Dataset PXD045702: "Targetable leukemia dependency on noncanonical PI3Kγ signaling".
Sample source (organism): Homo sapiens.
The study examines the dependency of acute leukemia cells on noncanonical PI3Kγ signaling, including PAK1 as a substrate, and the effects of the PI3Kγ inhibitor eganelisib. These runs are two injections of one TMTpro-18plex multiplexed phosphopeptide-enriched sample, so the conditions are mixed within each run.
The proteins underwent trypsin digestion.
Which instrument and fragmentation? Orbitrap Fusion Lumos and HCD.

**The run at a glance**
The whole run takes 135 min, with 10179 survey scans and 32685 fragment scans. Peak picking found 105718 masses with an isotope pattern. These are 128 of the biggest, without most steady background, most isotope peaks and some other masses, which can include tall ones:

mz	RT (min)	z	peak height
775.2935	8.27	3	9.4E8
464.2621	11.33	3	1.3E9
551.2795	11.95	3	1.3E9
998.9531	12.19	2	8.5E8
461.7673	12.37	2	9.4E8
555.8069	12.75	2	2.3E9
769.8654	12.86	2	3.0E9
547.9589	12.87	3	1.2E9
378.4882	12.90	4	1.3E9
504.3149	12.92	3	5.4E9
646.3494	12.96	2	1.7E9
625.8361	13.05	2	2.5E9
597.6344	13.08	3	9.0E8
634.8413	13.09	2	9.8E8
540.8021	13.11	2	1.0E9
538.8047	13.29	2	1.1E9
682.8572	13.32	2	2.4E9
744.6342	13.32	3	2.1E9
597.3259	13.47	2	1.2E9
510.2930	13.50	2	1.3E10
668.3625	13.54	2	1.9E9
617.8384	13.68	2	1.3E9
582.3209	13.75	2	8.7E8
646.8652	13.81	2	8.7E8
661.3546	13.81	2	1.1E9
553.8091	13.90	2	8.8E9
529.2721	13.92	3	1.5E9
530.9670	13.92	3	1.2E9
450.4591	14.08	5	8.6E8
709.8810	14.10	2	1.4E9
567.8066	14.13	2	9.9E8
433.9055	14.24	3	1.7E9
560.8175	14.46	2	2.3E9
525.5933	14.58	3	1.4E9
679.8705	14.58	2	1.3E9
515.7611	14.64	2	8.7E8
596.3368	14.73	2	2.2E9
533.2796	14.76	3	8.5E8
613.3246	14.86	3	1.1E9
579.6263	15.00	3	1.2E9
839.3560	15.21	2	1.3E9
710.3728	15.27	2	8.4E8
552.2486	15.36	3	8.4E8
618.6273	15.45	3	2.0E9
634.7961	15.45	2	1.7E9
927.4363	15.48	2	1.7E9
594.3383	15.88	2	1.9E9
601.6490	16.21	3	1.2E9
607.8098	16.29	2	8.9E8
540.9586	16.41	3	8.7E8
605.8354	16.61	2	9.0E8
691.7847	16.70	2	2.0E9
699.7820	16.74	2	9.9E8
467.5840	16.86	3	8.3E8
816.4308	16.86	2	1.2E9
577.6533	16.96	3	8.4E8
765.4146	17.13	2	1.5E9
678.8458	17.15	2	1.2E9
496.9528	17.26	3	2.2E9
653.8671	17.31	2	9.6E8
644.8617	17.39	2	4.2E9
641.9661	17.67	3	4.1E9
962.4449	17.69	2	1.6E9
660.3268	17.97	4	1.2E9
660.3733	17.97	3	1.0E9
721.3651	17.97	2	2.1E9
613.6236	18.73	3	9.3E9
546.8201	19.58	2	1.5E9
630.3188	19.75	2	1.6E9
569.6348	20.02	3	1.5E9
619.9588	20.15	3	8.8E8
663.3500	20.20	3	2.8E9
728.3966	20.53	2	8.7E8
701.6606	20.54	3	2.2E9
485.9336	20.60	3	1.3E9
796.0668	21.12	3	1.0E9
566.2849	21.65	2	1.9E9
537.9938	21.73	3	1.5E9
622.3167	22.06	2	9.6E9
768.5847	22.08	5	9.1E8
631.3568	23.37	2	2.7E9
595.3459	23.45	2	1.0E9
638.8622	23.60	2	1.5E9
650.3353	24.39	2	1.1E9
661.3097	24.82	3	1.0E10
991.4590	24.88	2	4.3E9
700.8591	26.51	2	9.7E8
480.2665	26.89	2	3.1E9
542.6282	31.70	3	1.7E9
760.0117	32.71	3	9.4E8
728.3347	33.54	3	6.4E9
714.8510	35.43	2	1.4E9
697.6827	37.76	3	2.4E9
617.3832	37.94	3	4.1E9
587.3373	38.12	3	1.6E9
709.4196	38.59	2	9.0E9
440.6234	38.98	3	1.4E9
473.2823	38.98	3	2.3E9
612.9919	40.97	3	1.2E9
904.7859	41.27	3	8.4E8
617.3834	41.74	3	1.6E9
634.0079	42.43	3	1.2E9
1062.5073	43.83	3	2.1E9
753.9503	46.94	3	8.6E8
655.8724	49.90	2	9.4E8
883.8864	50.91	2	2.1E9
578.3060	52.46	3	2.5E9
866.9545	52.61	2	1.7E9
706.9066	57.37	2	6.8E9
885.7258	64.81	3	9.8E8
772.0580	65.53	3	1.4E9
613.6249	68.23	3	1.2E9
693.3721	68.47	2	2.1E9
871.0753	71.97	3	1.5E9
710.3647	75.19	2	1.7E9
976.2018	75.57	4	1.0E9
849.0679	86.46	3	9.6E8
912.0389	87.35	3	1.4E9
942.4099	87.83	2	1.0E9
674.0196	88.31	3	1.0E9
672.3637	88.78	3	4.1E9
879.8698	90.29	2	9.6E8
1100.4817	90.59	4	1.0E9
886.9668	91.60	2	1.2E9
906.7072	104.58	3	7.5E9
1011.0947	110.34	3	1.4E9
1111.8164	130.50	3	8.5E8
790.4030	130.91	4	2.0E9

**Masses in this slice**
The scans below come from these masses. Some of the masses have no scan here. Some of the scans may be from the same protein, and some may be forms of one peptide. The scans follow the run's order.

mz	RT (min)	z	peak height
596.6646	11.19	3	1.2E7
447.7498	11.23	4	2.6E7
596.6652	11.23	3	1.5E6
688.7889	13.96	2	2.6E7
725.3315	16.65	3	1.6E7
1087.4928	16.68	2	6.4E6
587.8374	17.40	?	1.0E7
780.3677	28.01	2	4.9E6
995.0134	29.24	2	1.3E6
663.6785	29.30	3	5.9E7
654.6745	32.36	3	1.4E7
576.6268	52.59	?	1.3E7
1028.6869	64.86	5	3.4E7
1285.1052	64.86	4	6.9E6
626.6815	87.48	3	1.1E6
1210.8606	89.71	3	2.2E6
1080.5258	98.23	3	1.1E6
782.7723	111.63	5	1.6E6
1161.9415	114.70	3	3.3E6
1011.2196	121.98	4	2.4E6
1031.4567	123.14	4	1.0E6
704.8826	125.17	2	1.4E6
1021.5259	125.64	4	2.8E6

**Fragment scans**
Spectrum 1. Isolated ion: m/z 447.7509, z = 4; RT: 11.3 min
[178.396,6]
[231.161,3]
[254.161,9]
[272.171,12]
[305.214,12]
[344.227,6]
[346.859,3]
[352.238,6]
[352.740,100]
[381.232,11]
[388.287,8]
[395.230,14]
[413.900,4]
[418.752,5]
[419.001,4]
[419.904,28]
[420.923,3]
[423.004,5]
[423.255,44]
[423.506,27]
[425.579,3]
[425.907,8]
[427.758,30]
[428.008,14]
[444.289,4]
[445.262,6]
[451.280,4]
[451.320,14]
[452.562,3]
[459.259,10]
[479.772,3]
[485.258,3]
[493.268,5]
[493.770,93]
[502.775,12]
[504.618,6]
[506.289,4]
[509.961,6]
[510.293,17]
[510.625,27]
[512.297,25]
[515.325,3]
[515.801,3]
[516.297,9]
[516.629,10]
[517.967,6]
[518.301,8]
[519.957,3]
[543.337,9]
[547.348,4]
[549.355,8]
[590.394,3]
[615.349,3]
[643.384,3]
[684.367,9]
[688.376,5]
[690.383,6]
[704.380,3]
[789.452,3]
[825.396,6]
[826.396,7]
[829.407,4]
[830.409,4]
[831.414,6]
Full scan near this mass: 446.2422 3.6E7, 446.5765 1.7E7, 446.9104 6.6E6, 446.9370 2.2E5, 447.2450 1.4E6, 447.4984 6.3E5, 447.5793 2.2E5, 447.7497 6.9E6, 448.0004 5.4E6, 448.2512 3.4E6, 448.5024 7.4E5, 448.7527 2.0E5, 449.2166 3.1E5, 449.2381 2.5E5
Top candidate: [TMTpro]-RAQEQS[Phospho]PRK[TMTpro], 99%
Interpreted peaks: b1 2+ = 231.16, int PR = 254.16, cleaved tag = 305.21, y3-NH3 2+ = 344.23, y3 2+ = 352.74, b4 2+ = 395.23, precursor-H3PO4 4+ = 423.26, precursor-H3PO4 4+ M+1 = 423.51, y5-H3PO4 2+ = 451.28, y1 = 451.32, b5 2+ = 459.26, b6-H3PO4 2+ = 493.77, b2-NH3 = 515.33, y6-H3PO4 2+ = 515.80, y2-NH3 = 590.39, y8-H3PO4 2+ = 615.35, b3-NH3 = 643.38, b4 = 789.45

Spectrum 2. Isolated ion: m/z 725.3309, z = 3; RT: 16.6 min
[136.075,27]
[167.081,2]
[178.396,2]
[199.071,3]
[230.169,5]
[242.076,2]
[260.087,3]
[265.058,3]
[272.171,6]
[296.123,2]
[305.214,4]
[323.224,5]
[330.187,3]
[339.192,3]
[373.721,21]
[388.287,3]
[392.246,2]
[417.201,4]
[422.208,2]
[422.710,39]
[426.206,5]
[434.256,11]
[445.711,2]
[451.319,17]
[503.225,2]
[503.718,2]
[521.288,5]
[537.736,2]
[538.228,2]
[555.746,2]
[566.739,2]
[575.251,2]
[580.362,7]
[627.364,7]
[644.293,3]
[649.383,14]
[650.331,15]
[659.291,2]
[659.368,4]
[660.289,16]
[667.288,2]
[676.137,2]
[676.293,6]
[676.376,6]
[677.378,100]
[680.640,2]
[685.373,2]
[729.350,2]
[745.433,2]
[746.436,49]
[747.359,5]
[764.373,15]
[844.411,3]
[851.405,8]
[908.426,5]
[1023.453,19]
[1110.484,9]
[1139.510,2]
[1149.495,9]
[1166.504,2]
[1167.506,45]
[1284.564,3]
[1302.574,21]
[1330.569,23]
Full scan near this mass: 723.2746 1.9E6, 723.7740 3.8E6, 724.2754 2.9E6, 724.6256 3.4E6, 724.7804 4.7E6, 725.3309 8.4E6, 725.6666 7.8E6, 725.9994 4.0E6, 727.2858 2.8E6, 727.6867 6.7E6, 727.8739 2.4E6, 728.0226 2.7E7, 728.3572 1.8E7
Top candidate: [TMTpro]-ESENSGDSGYPS[Phospho]EK[TMTpro], 99%
Interpreted peaks: imm Y = 136.08, int SGD-H2O = 242.08, int SGD = 260.09, int PS[Phospho] = 265.06, cleaved tag = 305.21, y4-H3PO4 2+ = 373.72, y4 2+ = 422.71, b1 = 434.26, y1 = 451.32, b2 = 521.29, y2 = 580.36, y3-H3PO4 = 649.38, b3 = 650.33, y3-H2O = 729.35, y4-H3PO4 = 746.44, y3 = 747.36, b4 = 764.37, y4 = 844.41, b5 = 851.41, b6 = 908.43, b7 = 1023.45, b8 = 1110.48, a9 = 1139.51, b9-H2O = 1149.50, b9 = 1167.51, a10 = 1302.57, b10 = 1330.57

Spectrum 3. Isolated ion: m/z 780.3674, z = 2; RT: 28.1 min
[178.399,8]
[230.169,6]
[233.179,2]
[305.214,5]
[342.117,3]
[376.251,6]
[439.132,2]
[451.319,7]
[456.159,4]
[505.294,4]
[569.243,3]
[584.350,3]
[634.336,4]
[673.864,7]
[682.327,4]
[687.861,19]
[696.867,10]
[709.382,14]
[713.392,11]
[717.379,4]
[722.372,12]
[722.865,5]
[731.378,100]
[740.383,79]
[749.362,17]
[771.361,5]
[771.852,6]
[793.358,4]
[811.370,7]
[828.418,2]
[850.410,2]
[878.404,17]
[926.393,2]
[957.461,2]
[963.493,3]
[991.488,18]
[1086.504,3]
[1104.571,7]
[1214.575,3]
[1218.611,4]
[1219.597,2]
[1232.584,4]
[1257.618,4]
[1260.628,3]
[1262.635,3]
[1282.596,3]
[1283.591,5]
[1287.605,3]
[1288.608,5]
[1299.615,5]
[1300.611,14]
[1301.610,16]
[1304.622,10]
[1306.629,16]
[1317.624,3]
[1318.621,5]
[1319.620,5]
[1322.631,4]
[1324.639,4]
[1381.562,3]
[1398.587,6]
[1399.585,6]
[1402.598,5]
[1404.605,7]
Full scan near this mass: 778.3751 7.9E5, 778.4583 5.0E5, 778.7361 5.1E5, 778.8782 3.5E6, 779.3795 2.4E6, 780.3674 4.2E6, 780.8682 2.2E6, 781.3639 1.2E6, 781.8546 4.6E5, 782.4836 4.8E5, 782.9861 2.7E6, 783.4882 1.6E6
Top candidate: [TMTpro]-AEEDEILNRS[Phospho], 99%
Interpreted peaks: cleaved tag = 305.21, y2 = 342.12, b1 = 376.25, y3-NH3 = 439.13, y3 = 456.16, b2 = 505.29, y4 = 569.24, y5-H3PO4 = 584.35, b3 = 634.34, y5 = 682.33, b9 2+ = 687.86, y6-H3PO4 = 713.39, precursor-H3PO4 2+ = 731.38, b4 = 749.36, precursor-H2O 2+ = 771.36, precursor-NH3 2+ = 771.85, y6-H2O = 793.36, y6 = 811.37, y7-H3PO4 = 828.42, a5 = 850.41, b5 = 878.40, y7 = 926.39, y8-H3PO4 = 957.46, a6 = 963.49, b6 = 991.49, y9-H3PO4 = 1086.50, b7 = 1104.57, b8 = 1218.61

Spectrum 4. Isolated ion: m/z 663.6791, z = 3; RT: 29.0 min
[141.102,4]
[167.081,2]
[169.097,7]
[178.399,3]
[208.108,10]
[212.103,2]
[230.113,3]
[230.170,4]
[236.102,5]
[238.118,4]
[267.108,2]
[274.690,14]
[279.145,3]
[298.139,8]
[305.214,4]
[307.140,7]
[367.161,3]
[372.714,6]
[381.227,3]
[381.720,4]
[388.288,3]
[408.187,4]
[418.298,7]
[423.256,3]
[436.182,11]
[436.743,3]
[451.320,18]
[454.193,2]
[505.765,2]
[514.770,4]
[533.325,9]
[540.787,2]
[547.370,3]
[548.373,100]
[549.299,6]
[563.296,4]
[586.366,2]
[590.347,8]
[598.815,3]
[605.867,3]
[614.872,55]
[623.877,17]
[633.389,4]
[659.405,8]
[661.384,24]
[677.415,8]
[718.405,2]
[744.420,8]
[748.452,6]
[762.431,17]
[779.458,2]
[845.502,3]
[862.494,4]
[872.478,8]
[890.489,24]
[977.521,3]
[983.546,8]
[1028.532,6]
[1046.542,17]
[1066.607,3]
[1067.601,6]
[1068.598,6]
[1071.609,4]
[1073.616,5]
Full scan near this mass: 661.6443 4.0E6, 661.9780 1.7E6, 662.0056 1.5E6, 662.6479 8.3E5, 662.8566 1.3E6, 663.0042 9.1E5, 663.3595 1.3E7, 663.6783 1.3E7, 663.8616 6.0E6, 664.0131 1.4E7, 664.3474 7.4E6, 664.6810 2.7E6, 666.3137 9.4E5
Top candidate: [TMTpro]-IDGATQSS[Phospho]PAEPK[TMTpro], 98%
Interpreted peaks: int PA-CO = 141.10, int PA = 169.10, int TQ-H2O = 212.10, int TQ = 230.11, y2 2+ = 274.69, int PAE = 298.14, cleaved tag = 305.21, b1 = 418.30, y5 2+ = 423.26, y1 = 451.32, b2 = 533.33, y2 = 548.37, b3 = 590.35, a4 = 633.39, y3-H2O = 659.41, b4 = 661.38, y3 = 677.42, b5-H2O = 744.42, y4 = 748.45, b5 = 762.43, y5 = 845.50, a6 = 862.49, b6-H2O = 872.48, b6 = 890.49, b7 = 977.52, b8-H3PO4 = 1046.54

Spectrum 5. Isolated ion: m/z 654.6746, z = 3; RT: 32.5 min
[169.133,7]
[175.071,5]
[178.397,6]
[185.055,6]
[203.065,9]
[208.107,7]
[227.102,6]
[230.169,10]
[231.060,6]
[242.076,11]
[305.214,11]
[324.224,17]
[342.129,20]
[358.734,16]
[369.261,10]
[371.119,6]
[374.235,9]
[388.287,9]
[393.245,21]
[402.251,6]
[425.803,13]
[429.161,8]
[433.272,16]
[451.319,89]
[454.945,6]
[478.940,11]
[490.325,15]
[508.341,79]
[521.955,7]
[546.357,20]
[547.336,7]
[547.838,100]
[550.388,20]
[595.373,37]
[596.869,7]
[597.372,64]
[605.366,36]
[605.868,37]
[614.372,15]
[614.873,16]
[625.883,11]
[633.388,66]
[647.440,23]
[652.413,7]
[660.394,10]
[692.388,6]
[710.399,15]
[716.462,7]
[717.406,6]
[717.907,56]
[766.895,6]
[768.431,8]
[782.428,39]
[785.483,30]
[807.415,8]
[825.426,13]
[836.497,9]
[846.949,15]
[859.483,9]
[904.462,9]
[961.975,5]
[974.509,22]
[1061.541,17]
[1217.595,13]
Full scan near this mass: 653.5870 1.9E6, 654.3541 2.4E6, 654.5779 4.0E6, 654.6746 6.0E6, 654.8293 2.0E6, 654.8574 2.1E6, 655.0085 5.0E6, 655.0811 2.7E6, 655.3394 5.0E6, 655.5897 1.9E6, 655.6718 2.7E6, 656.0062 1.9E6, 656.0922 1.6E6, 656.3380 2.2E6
Top candidate: [TMTpro]-QLSPEDSSS[Phospho]PVK[TMTpro], 98%
Interpreted peaks: cleaved tag = 305.21, y3 2+ = 324.22, int PED = 342.13, y4-H3PO4 2+ = 358.73, y5-H3PO4 2+ = 402.25, int SPED = 429.16, b1 = 433.27, y1 = 451.32, b2 = 546.36, y2 = 550.39, b3 = 633.39, y3 = 647.44, y4-H3PO4 = 716.46, b5 = 859.48, b6 = 974.51, b7 = 1061.54, b9-H3PO4 = 1217.60

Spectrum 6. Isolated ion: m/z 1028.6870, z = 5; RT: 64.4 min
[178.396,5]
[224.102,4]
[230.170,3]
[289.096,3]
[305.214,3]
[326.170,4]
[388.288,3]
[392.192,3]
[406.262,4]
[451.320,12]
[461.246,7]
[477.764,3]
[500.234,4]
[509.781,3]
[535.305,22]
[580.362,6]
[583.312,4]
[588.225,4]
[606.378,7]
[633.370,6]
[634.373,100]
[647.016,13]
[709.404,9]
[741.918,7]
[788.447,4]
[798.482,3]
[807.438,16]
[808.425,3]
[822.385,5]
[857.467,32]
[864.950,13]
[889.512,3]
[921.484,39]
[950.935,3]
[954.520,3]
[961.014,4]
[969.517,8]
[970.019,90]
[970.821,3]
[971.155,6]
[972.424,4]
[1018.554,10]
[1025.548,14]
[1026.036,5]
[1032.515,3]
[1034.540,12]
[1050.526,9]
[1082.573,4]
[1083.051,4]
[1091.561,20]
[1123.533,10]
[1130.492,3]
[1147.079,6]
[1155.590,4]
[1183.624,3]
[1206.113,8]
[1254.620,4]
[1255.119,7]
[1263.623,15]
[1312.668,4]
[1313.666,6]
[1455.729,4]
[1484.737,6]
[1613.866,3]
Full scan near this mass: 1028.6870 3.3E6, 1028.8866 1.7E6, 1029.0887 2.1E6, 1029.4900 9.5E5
Top candidate: [TMTpro]-TEVPGS[Phospho]PAGTEGNC[Carbamidomethyl]QEATGPSTVDTQNEPLDMK[TMTpro]EPDEEK[TMTpro] isolated at M+2, 98%
Interpreted peaks: int C[Carbamidomethyl]Q = 289.10, cleaved tag = 305.21, int EVP = 326.17, b1 = 406.26, y1 = 451.32, y5 2+ = 461.25, int PSTVD = 500.23, b2 = 535.31, y2 = 580.36, a3 = 606.38, b3 = 634.37, y11 3+ = 647.02, y3 = 709.40, y7 2+ = 741.92, b5 = 788.45, y8 2+ = 807.44, b6-H3PO4 = 857.47, y9 2+ = 864.95, int PLDMK[TMTpro] = 889.51, y5 = 921.48, b7-H3PO4 = 954.52, y11-H2O 2+ = 961.01, y11 2+ = 970.02, y20 3+ = 970.82, y20 3+ M+1 = 971.16, int PLDMK[TMTpro]E = 1018.55, y12-NH3 2+ = 1026.04, y6-H2O = 1032.52, y12 2+ = 1034.54, y6 = 1050.53, b9-H3PO4 = 1082.57, y13-NH3 2+ = 1083.05, y13 2+ = 1091.56, b8 = 1123.53, y14-NH3 2+ = 1147.08, y14 2+ = 1155.59, b10-H3PO4 = 1183.62, y15 2+ = 1206.11, y16-H2O 2+ = 1254.62, y16-NH3 2+ = 1255.12, y16 2+ = 1263.62, b11-H3PO4 = 1312.67, b11-H3PO4 M+1 = 1313.67, y20 2+ = 1455.73, y8 = 1613.87

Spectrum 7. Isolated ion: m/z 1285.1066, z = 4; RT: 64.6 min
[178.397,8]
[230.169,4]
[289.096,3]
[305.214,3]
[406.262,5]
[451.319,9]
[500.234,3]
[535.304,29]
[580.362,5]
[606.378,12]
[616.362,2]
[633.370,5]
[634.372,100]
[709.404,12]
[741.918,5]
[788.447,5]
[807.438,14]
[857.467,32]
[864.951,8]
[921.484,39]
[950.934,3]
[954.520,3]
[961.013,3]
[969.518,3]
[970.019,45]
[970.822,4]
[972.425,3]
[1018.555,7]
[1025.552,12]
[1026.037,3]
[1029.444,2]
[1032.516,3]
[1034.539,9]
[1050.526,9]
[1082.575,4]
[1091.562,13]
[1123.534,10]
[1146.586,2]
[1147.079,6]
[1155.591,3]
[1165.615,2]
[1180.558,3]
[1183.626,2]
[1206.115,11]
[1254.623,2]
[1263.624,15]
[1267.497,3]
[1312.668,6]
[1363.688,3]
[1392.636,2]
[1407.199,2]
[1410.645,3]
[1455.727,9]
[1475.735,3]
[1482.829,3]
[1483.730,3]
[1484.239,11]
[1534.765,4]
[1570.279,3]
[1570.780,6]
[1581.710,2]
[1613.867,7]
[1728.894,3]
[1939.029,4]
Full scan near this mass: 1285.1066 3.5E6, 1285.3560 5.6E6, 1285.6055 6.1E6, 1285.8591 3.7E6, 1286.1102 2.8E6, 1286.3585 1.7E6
Top candidate: [TMTpro]-TEVPGS[Phospho]PAGTEGNC[Carbamidomethyl]QEATGPSTVDTQNEPLDMK[TMTpro]EPDEEK[TMTpro], 99%
Interpreted peaks: int C[Carbamidomethyl]Q = 289.10, cleaved tag = 305.21, b1 = 406.26, y1 = 451.32, int PSTVD = 500.23, b2 = 535.30, y2 = 580.36, a3 = 606.38, b3-H2O = 616.36, b3 = 634.37, y3 = 709.40, y7 2+ = 741.92, b5 = 788.45, y8 2+ = 807.44, b6-H3PO4 = 857.47, y9 2+ = 864.95, y5 = 921.48, b7-H3PO4 = 954.52, y11-H2O 2+ = 961.01, y11 2+ = 970.02, y20 3+ = 970.82, int PLDMK[TMTpro]E = 1018.56, b8-H3PO4 = 1025.55, y6-H2O = 1032.52, y12 2+ = 1034.54, y6 = 1050.53, b9-H3PO4 = 1082.58, y13 2+ = 1091.56, b8 = 1123.53, y14-H2O 2+ = 1146.59, y14-NH3 2+ = 1147.08, y14 2+ = 1155.59, b9 = 1180.56, b10-H3PO4 = 1183.63, y15 2+ = 1206.12, y16-H2O 2+ = 1254.62, y16 2+ = 1263.62, b11-H3PO4 = 1312.67, y18 2+ = 1363.69, b11-H2O = 1392.64, y19 2+ = 1407.20, b11 = 1410.65, y20 2+ = 1455.73, y21-NH3 2+ = 1475.74, y7 = 1482.83, b13-H3PO4 = 1483.73, y21 2+ = 1484.24, y22 2+ = 1534.77, y23 2+ = 1570.28, y23 2+ M+1 = 1570.78, b13 = 1581.71, y8 = 1613.87, y9 = 1728.89, y11 = 1939.03

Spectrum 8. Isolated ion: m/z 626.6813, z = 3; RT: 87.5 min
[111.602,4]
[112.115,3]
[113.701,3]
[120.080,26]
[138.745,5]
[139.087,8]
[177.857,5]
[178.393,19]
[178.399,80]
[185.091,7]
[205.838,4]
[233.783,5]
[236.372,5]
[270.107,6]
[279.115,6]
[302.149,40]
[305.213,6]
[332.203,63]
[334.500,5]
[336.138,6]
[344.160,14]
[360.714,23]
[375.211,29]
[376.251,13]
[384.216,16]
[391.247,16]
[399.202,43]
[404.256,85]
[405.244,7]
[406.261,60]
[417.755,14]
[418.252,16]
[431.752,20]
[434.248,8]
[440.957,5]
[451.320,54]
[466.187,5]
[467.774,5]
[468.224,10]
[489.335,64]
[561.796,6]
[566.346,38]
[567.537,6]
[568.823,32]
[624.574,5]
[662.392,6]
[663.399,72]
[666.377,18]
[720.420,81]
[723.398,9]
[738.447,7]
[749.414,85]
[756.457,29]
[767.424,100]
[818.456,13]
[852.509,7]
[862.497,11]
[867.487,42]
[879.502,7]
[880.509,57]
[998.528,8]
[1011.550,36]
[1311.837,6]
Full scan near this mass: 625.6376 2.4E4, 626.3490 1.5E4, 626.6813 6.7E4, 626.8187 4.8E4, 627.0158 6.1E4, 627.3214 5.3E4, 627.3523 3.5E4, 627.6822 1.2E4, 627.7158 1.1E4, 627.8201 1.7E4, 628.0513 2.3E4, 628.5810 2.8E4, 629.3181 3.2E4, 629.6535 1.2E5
Top candidate: [TMTpro]-TPYTIMFGPDK[TMTpro], 99%
Interpreted peaks: imm F = 120.08, int GPD = 270.11, int MF = 279.12, int FGP = 302.15, cleaved tag = 305.21, y3 2+ = 332.20, int MFG = 336.14, y4 2+ = 360.71, b1 = 406.26, y5 2+ = 434.25, y1 = 451.32, y2 = 566.35, y3 = 663.40, b3 = 666.38, y4 = 720.42, b4-H2O = 749.41, b4 = 767.42, a5 = 852.51, b5-H2O = 862.50, y5 = 867.49, b5 = 880.51, y6 = 998.53, b6 = 1011.55

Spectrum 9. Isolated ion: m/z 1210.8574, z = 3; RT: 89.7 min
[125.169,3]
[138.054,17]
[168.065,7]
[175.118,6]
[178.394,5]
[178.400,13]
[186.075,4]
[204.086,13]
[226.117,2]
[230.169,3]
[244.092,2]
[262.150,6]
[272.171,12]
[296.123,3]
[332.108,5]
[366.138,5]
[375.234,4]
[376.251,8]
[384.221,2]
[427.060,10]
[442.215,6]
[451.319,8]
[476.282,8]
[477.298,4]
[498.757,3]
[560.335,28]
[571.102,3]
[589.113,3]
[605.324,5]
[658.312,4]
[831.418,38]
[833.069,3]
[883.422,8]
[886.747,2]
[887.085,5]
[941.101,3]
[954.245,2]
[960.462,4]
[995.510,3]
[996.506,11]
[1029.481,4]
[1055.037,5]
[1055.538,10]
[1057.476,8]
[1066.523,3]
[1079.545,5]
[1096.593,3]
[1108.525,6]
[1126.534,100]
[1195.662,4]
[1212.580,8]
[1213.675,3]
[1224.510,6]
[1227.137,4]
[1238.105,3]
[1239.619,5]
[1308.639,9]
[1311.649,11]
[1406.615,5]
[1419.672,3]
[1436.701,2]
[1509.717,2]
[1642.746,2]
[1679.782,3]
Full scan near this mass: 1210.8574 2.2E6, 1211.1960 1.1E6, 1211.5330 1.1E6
Top candidate: [TMTpro]-ATT[Phospho]PQLTDVSEDLDQQS[Phospho]LPS[Phospho]EPEETLSR, 95%
Interpreted peaks: y1 = 175.12, int PQ = 226.12, int DQ = 244.09, y2 = 262.15, int SED = 332.11, y3 = 375.23, b1 = 376.25, y4 = 476.28, b2 = 477.30, b3-H3PO4 = 560.34, y5 = 605.32, b3 = 658.31, y7 = 831.42, b5 = 883.42, y8 = 960.46, b6 = 996.51, y9-H3PO4 = 1029.48, b7-H2O = 1079.55, y10-H3PO4 = 1126.53, b8 = 1212.58, b9-H3PO4 = 1213.68, y10 = 1224.51, y11-H3PO4 = 1239.62, b9 = 1311.65, y12-H3PO4 = 1406.62, b11-H2O = 1509.72, b12 = 1642.75

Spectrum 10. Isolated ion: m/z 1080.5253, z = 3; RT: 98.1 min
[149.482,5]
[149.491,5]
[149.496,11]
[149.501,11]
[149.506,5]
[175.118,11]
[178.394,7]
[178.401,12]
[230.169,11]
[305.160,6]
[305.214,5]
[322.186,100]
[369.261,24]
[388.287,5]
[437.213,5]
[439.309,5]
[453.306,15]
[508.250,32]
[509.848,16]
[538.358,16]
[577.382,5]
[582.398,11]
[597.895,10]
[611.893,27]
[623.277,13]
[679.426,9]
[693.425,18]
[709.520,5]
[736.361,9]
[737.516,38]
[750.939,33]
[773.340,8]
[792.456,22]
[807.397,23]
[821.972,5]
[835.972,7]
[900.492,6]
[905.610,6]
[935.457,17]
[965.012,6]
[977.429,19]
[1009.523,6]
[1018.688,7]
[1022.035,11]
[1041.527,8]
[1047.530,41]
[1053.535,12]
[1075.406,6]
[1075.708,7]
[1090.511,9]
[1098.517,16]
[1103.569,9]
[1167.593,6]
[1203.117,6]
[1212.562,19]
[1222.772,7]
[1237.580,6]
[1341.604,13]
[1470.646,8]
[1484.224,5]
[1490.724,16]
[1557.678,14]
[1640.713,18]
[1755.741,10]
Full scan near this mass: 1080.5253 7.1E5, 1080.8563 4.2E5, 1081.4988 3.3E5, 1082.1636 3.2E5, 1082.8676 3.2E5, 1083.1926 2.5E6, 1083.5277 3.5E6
Top candidate: [TMTpro]-K[TMTpro]PALGFYDT[Phospho]SEENYQALDADFR isolated at M+1, 98%
Interpreted peaks: y1 = 175.12, y2-NH3 = 305.16, cleaved tag = 305.21, y2 = 322.19, b1 2+ = 369.26, y3 = 437.21, b3 2+ = 453.31, y4 = 508.25, b4 2+ = 509.85, b5 2+ = 538.36, b6 2+ = 611.89, y5 = 623.28, b7 2+ = 693.43, a1 = 709.52, y6 = 736.36, b1 = 737.52, b8 2+ = 750.94, b9-H3PO4 2+ = 792.46, y7 = 807.40, b10-H3PO4 2+ = 835.97, b11-H3PO4 2+ = 900.49, b3 = 905.61, y8 = 935.46, b12-H3PO4 2+ = 965.01, b4 = 1018.69, b13-H3PO4 2+ = 1022.04, precursor-H3PO4 3+ = 1047.53, b5 = 1075.71, y9 = 1098.52, b14-H3PO4 2+ = 1103.57, b15-H3PO4 2+ = 1167.59, b16-H3PO4 2+ = 1203.12, y10 = 1212.56, b6 = 1222.77, y11 = 1341.60, y12 = 1470.65, y13 = 1557.68, y14-H3PO4 = 1640.71, y15-H3PO4 = 1755.74

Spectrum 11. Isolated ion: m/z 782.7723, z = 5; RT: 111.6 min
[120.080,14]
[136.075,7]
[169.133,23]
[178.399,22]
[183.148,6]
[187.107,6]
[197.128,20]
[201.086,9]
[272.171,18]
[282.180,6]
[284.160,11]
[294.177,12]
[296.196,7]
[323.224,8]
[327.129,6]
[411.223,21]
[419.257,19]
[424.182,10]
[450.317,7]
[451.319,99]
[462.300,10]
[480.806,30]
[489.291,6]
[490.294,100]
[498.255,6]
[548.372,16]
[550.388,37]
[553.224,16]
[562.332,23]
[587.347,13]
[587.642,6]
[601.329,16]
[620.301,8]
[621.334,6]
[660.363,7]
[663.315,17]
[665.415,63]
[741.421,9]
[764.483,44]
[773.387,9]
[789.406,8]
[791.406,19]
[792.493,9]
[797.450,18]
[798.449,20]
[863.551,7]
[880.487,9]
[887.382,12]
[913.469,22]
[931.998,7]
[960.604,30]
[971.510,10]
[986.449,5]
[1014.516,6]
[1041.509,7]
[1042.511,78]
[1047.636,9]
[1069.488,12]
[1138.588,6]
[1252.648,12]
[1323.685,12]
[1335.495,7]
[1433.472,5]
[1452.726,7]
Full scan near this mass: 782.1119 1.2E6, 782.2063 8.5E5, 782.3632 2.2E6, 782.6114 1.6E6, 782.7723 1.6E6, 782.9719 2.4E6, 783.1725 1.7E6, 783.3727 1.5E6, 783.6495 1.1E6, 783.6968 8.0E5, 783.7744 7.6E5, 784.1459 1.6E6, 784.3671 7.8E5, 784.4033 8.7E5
Top candidate: [TMTpro]-NAPPGGDEPLAETES[Phospho]ES[Phospho]EAELAGFSPVVDVK[TMTpro], 50%; else [TMTpro]-NAPPGGDEPLAET[Phospho]ES[Phospho]ESEAELAGFSPVVDVK[TMTpro], 20%; else [TMTpro]-NAPPGGDEPLAET[Phospho]ESES[Phospho]EAELAGFSPVVDVK[TMTpro], 15%; else [TMTpro]-NAPPGGDEPLAETESES[Phospho]EAELAGFS[Phospho]PVVDVK[TMTpro], 5%
The fragments leave the site open.
Interpreted peaks under the best match: imm F = 120.08, int PV-CO = 169.13, int PV = 197.13, int AE = 201.09, int PLA = 282.18, int SPV = 284.16, int PVV = 296.20, int PGGD = 327.13, int EPLA = 411.22, b1 = 419.26, int PPGGD = 424.18, y1 = 451.32, a2 = 462.30, y6 2+ = 480.81, b2 = 490.29, y2 = 550.39, int PPGGDE = 553.22, b3 = 587.35, y3 = 665.42, b5 = 741.42, y4 = 764.48, b6 = 798.45, y5 = 863.55, b7 = 913.47, y6 = 960.60, a8 = 1014.52, b8 = 1042.51, y7 = 1047.64, b10 = 1252.65, b11 = 1323.69, b12 = 1452.73

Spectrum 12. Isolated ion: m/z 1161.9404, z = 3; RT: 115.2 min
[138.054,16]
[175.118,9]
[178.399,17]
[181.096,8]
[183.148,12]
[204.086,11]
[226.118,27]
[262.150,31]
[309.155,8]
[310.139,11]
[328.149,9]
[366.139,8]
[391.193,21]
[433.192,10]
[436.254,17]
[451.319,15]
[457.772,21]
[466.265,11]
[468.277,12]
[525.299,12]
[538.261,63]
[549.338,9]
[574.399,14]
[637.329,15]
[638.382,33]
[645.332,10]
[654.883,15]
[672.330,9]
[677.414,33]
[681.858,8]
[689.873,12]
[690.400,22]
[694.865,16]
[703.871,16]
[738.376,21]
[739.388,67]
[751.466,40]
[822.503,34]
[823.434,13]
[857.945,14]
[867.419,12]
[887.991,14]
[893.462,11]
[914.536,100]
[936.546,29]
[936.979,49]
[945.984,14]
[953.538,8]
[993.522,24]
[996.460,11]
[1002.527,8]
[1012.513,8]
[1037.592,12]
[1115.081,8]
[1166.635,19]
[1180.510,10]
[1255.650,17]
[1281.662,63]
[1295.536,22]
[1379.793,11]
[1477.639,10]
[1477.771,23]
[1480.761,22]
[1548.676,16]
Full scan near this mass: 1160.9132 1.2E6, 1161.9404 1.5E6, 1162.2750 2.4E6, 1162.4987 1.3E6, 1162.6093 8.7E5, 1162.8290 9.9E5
Top candidate: [TMTpro]-IRPSSS[Phospho]PPTVAPASASLPQPILSNQGILGDE, 65%; else [TMTpro]-IRPSS[Phospho]SPPTVAPASASLPQPILSNQGILGDE, 15%; else [TMTpro]-IRPS[Phospho]SSPPTVAPASASLPQPILSNQGILGDE, 10%
The fragments leave the site open.
Interpreted peaks under the best match: int PQ = 226.12, y4 = 433.19, int LPQP = 436.25, b6-H3PO4 2+ = 457.77, int PPTVA = 466.27, int PILSN = 525.30, int PQPIL = 549.34, b2 = 574.40, b9-H2O 2+ = 645.33, b10-H3PO4 2+ = 654.88, b11-H3PO4 2+ = 690.40, b10-H2O 2+ = 694.87, b10 2+ = 703.87, b11 2+ = 739.39, b13 2+ = 823.43, b14-H2O 2+ = 857.95, b15-H2O 2+ = 893.46, b6-H3PO4 = 914.54, b16-H2O 2+ = 936.98, b16 2+ = 945.98, b17-H3PO4 2+ = 953.54, b17-H2O 2+ = 993.52, b17 2+ = 1002.53, b6 = 1012.51, b19 2+ = 1115.08, y12 = 1255.65, b11-H3PO4 = 1379.79, b11 = 1477.77, y14 = 1480.76

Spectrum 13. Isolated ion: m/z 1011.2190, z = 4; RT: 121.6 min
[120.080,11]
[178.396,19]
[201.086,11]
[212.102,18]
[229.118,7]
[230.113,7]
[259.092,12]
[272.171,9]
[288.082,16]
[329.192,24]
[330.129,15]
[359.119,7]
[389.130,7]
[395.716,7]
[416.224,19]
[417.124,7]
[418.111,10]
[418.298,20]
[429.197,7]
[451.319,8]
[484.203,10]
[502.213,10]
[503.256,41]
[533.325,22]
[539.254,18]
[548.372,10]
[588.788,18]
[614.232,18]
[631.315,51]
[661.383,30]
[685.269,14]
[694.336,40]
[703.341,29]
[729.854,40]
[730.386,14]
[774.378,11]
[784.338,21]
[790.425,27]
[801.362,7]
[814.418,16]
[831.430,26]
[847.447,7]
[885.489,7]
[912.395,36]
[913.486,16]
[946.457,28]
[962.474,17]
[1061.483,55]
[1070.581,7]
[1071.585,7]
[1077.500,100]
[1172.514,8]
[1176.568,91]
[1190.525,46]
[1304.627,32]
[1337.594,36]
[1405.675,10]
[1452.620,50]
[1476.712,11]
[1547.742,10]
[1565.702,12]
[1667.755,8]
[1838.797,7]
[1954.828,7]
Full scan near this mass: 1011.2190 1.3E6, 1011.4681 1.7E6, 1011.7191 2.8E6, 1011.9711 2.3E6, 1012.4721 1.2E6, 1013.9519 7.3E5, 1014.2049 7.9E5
Top candidate: [TMTpro]-LDQEGDDVQTAAEEVLADGDTLDFEDDTVQSSGPR, 99%
Interpreted peaks: imm F = 120.08, int AE = 201.09, int QT-H2O = 212.10, int EV = 229.12, int QT = 230.11, int EE = 259.09, y2 = 272.17, int GDD = 288.08, y3 = 329.19, int DDV = 330.13, int ADGD = 359.12, int DGDT = 389.13, y4 = 416.22, int EGDD = 417.12, b1 = 418.30, int AEEV = 429.20, y5 = 503.26, b2 = 533.33, y6 = 631.32, b3 = 661.38, y7 = 730.39, b4 = 790.43, y8 = 831.43, b5 = 847.45, y9 = 946.46, b6 = 962.47, y10 = 1061.48, b7 = 1077.50, y11-H2O = 1172.51, b8 = 1176.57, y11 = 1190.53, b9 = 1304.63, y12 = 1337.59, b10 = 1405.68, y13 = 1452.62, b11 = 1476.71, b12 = 1547.74, y14 = 1565.70, y17 = 1838.80

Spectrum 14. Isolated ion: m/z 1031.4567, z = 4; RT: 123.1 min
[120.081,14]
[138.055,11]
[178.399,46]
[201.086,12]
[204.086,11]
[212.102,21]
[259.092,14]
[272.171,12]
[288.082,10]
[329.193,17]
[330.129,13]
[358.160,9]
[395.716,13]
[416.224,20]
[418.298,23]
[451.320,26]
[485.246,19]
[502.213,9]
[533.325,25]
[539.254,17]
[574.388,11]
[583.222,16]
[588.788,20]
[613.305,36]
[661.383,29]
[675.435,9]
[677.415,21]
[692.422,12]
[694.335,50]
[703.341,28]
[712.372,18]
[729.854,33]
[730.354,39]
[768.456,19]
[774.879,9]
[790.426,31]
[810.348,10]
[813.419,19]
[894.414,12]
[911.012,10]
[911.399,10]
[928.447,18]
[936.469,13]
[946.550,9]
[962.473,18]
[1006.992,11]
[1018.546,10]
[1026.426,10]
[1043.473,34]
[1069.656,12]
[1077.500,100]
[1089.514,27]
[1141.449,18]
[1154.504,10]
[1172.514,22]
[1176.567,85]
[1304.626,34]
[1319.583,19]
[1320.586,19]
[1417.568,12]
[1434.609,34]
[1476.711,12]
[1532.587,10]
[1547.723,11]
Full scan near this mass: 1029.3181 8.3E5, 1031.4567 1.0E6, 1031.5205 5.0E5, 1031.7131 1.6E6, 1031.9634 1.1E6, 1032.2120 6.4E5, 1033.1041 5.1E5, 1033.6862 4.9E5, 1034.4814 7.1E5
Top candidate: [TMTpro]-LDQEGDDVQTAAEEVLADGDTLDFEDDTVQS[Phospho]SGPR isolated at M+1, 95%
Interpreted peaks: imm F = 120.08, int AE = 201.09, int EE = 259.09, y2 = 272.17, int GDD = 288.08, y3 = 329.19, int DDV = 330.13, int EEV = 358.16, y4 = 416.22, b1 = 418.30, y5-H3PO4 = 485.25, b2 = 533.33, y5 = 583.22, y6-H3PO4 = 613.31, b3 = 661.38, y7-H3PO4 = 712.37, b4 = 790.43, y7 = 810.35, y8-H3PO4 = 813.42, y8 = 911.40, y9-H3PO4 = 928.45, b6 = 962.47, y9 = 1026.43, y10-H3PO4 = 1043.47, b7 = 1077.50, y10 = 1141.45, y11-H3PO4 = 1172.51, b8 = 1176.57, b9 = 1304.63, y12-H3PO4 = 1319.58, y12-H3PO4 M+1 = 1320.59, y12 = 1417.57, y13-H3PO4 = 1434.61, b11 = 1476.71, y13 = 1532.59

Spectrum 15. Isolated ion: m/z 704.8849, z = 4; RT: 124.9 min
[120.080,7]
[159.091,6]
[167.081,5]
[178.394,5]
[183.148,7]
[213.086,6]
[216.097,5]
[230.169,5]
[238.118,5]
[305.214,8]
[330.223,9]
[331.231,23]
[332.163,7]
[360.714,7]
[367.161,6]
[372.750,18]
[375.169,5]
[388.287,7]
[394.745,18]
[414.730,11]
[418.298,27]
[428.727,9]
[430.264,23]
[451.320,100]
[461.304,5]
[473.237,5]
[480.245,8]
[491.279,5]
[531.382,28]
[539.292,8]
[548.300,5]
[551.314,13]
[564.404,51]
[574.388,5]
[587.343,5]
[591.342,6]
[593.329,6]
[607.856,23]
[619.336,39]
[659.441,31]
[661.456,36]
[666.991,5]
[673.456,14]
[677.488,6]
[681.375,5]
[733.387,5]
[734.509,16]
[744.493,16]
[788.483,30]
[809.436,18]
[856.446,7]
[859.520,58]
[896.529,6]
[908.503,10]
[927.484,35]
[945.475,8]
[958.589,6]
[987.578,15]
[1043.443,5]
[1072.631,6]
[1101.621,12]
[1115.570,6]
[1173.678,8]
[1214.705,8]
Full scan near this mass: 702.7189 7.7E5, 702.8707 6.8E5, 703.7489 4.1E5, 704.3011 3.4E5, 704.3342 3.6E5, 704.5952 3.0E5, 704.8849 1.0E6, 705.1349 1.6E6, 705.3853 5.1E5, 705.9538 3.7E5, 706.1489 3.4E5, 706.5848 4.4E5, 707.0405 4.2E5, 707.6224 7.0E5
Top candidate: [TMTpro]-ILQEAQNLM[Oxidation]ALTNVDT[Phospho]PLK[TMTpro], 99%
Interpreted peaks: int TN = 216.10, cleaved tag = 305.21, y3 2+ = 331.23, int LM[Oxidation]A = 332.16, y4-H3PO4 2+ = 372.75, int NLM[Oxidation] = 375.17, b1 = 418.30, y5-H3PO4 2+ = 430.26, y1 = 451.32, b2 = 531.38, y2 = 564.40, y8-H3PO4 2+ = 587.34, b3 = 659.44, y3 = 661.46, y4-H3PO4 = 744.49, b4 = 788.48, b5 = 859.52, y6-H3PO4 = 958.59, b6 = 987.58, y7-H3PO4 = 1072.63, b7 = 1101.62, y8-H3PO4 = 1173.68, b8 = 1214.71

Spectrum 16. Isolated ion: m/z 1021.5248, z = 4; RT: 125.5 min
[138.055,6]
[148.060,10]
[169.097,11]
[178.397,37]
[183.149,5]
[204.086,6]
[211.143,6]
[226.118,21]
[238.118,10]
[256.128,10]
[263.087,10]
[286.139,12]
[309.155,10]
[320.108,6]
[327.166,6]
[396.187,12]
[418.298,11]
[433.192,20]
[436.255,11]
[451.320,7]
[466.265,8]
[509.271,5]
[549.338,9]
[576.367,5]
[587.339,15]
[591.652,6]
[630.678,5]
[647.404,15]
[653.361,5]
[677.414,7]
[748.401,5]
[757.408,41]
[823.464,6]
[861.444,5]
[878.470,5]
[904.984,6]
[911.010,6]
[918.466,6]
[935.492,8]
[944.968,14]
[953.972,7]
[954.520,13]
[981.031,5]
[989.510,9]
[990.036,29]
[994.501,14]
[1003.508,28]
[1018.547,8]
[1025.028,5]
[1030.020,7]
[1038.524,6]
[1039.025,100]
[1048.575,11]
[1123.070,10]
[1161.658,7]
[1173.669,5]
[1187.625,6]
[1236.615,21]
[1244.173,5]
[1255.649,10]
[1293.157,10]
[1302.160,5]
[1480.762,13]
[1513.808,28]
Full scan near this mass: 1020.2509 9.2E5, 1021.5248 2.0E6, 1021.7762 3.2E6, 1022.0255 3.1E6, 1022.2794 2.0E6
Top candidate: [TMTpro]-LSAAPC[Carbamidomethyl]IRPSSS[Phospho]PPTVAPASASLPQPILSNQGILGDE, 60%; else [TMTpro]-LSAAPC[Carbamidomethyl]IRPSS[Phospho]SPPTVAPASASLPQPILSNQGILGDE, 15%; else [TMTpro]-LSAAPC[Carbamidomethyl]IRPS[Phospho]SSPPTVAPASASLPQPILSNQGILGDE, 15%
The fragments leave the site open.
Interpreted peaks under the best match: y1 = 148.06, int AP = 169.10, int LP-CO = 183.15, int LP = 211.14, int PQ = 226.12, int PAS-H2O = 238.12, int PAS = 256.13, y2 = 263.09, int LGD = 286.14, y3 = 320.11, int SAAP = 327.17, b1 = 418.30, y4 = 433.19, int LPQP = 436.26, int PPTVA = 466.27, int PQPIL = 549.34, b3 = 576.37, b8 2+ = 587.34, b4 = 647.40, int PILSNQ = 653.36, b12-H3PO4 2+ = 757.41, b15-H3PO4 2+ = 904.98, b15-H2O 2+ = 944.97, b15 2+ = 953.97, b16-H3PO4 2+ = 954.52, b17-H3PO4 2+ = 990.04, b16-H2O 2+ = 994.50, b16 2+ = 1003.51, b17-H2O 2+ = 1030.02, b17 2+ = 1039.03, b19 2+ = 1123.07, b8 = 1173.67, b22-H2O 2+ = 1236.62, y12 = 1255.65, b23-H2O 2+ = 1293.16, b23 2+ = 1302.16, y14 = 1480.76, b12-H3PO4 = 1513.81

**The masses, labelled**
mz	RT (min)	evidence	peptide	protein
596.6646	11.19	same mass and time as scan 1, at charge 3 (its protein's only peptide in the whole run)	[TMTpro]-RAQEQS[Phospho]PRK[TMTpro]	GLYR1 (rests on one peptide)
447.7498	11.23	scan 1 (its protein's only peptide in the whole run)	[TMTpro]-RAQEQS[Phospho]PRK[TMTpro]	GLYR1 (rests on one peptide)
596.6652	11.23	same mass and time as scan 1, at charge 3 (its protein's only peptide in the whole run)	[TMTpro]-RAQEQS[Phospho]PRK[TMTpro]	GLYR1 (rests on one peptide)
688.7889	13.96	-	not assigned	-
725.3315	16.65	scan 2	[TMTpro]-ESENSGDSGYPS[Phospho]EK[TMTpro]	EEF2K
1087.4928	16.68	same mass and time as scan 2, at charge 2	[TMTpro]-ESENSGDSGYPS[Phospho]EK[TMTpro]	EEF2K
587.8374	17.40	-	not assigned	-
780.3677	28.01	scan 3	[TMTpro]-AEEDEILNRS[Phospho]	CANX
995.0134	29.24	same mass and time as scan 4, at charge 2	[TMTpro]-IDGATQSS[Phospho]PAEPK[TMTpro]	LRRFIP1
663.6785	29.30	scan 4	[TMTpro]-IDGATQSS[Phospho]PAEPK[TMTpro]	LRRFIP1
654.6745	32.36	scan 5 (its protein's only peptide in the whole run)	[TMTpro]-QLSPEDSSS[Phospho]PVK[TMTpro]	EME1 (rests on one peptide)
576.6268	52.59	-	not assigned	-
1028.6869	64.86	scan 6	[TMTpro]-TEVPGS[Phospho]PAGTEGNC[Carbamidomethyl]QEATGPSTVDTQNEPLDMK[TMTpro]EPDEEK[TMTpro] isolated at M+2	LRRFIP1
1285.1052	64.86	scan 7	[TMTpro]-TEVPGS[Phospho]PAGTEGNC[Carbamidomethyl]QEATGPSTVDTQNEPLDMK[TMTpro]EPDEEK[TMTpro]	LRRFIP1
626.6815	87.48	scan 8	[TMTpro]-TPYTIMFGPDK[TMTpro]	CANX
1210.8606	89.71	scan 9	[TMTpro]-ATT[Phospho]PQLTDVSEDLDQQS[Phospho]LPS[Phospho]EPEETLSR	RETREG2
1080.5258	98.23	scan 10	[TMTpro]-K[TMTpro]PALGFYDT[Phospho]SEENYQALDADFR isolated at M+1	CDC5L
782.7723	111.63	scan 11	[TMTpro]-NAPPGGDEPLAETES[Phospho]ES[Phospho]EAELAGFSPVVDVK[TMTpro] (site uncertain)	RETREG2
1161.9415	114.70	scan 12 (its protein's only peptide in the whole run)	[TMTpro]-IRPSSS[Phospho]PPTVAPASASLPQPILSNQGILGDE (site uncertain)	NISCH (rests on one peptide)
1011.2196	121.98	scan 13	[TMTpro]-LDQEGDDVQTAAEEVLADGDTLDFEDDTVQSSGPR	LRRFIP1
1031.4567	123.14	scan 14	[TMTpro]-LDQEGDDVQTAAEEVLADGDTLDFEDDTVQS[Phospho]SGPR isolated at M+1	LRRFIP1
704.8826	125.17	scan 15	[TMTpro]-ILQEAQNLM[Oxidation]ALTNVDT[Phospho]PLK[TMTpro]	CDC5L
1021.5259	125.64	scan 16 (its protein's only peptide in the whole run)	[TMTpro]-LSAAPC[Carbamidomethyl]IRPSSS[Phospho]PPTVAPASASLPQPILSNQGILGDE (site uncertain)	NISCH (rests on one peptide)

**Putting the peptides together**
- Scans 3 and 8: 2 peptides of Calnexin (CANX, P27824). These scans cover residues 183-193 and 574-583 of its 592 residues.
- Scans 4, 6, 7, 13 and 14: 3 peptides of Leucine-rich repeat flightless-interacting protein 1 (LRRFIP1, Q32MZ4). These scans cover residues 516-554, 656-690 and 707-719 of its 808 residues.
- Scans 9 and 11: 2 peptides of Reticulophagy regulator 2 (RETREG2, Q8NC44). These scans cover residues 267-297 and 328-355 of its 543 residues.
- Scans 10 and 15: 2 peptides of Cell division cycle 5-like protein (CDC5L, Q99459). These scans cover residues 219-240 and 362-380 of its 802 residues.
- Scans 12 and 16: 2 peptides of Isoform 4 of Nischarin (NISCH, Q9Y2I1-4). These scans cover residues 479-515 of its 515 residues.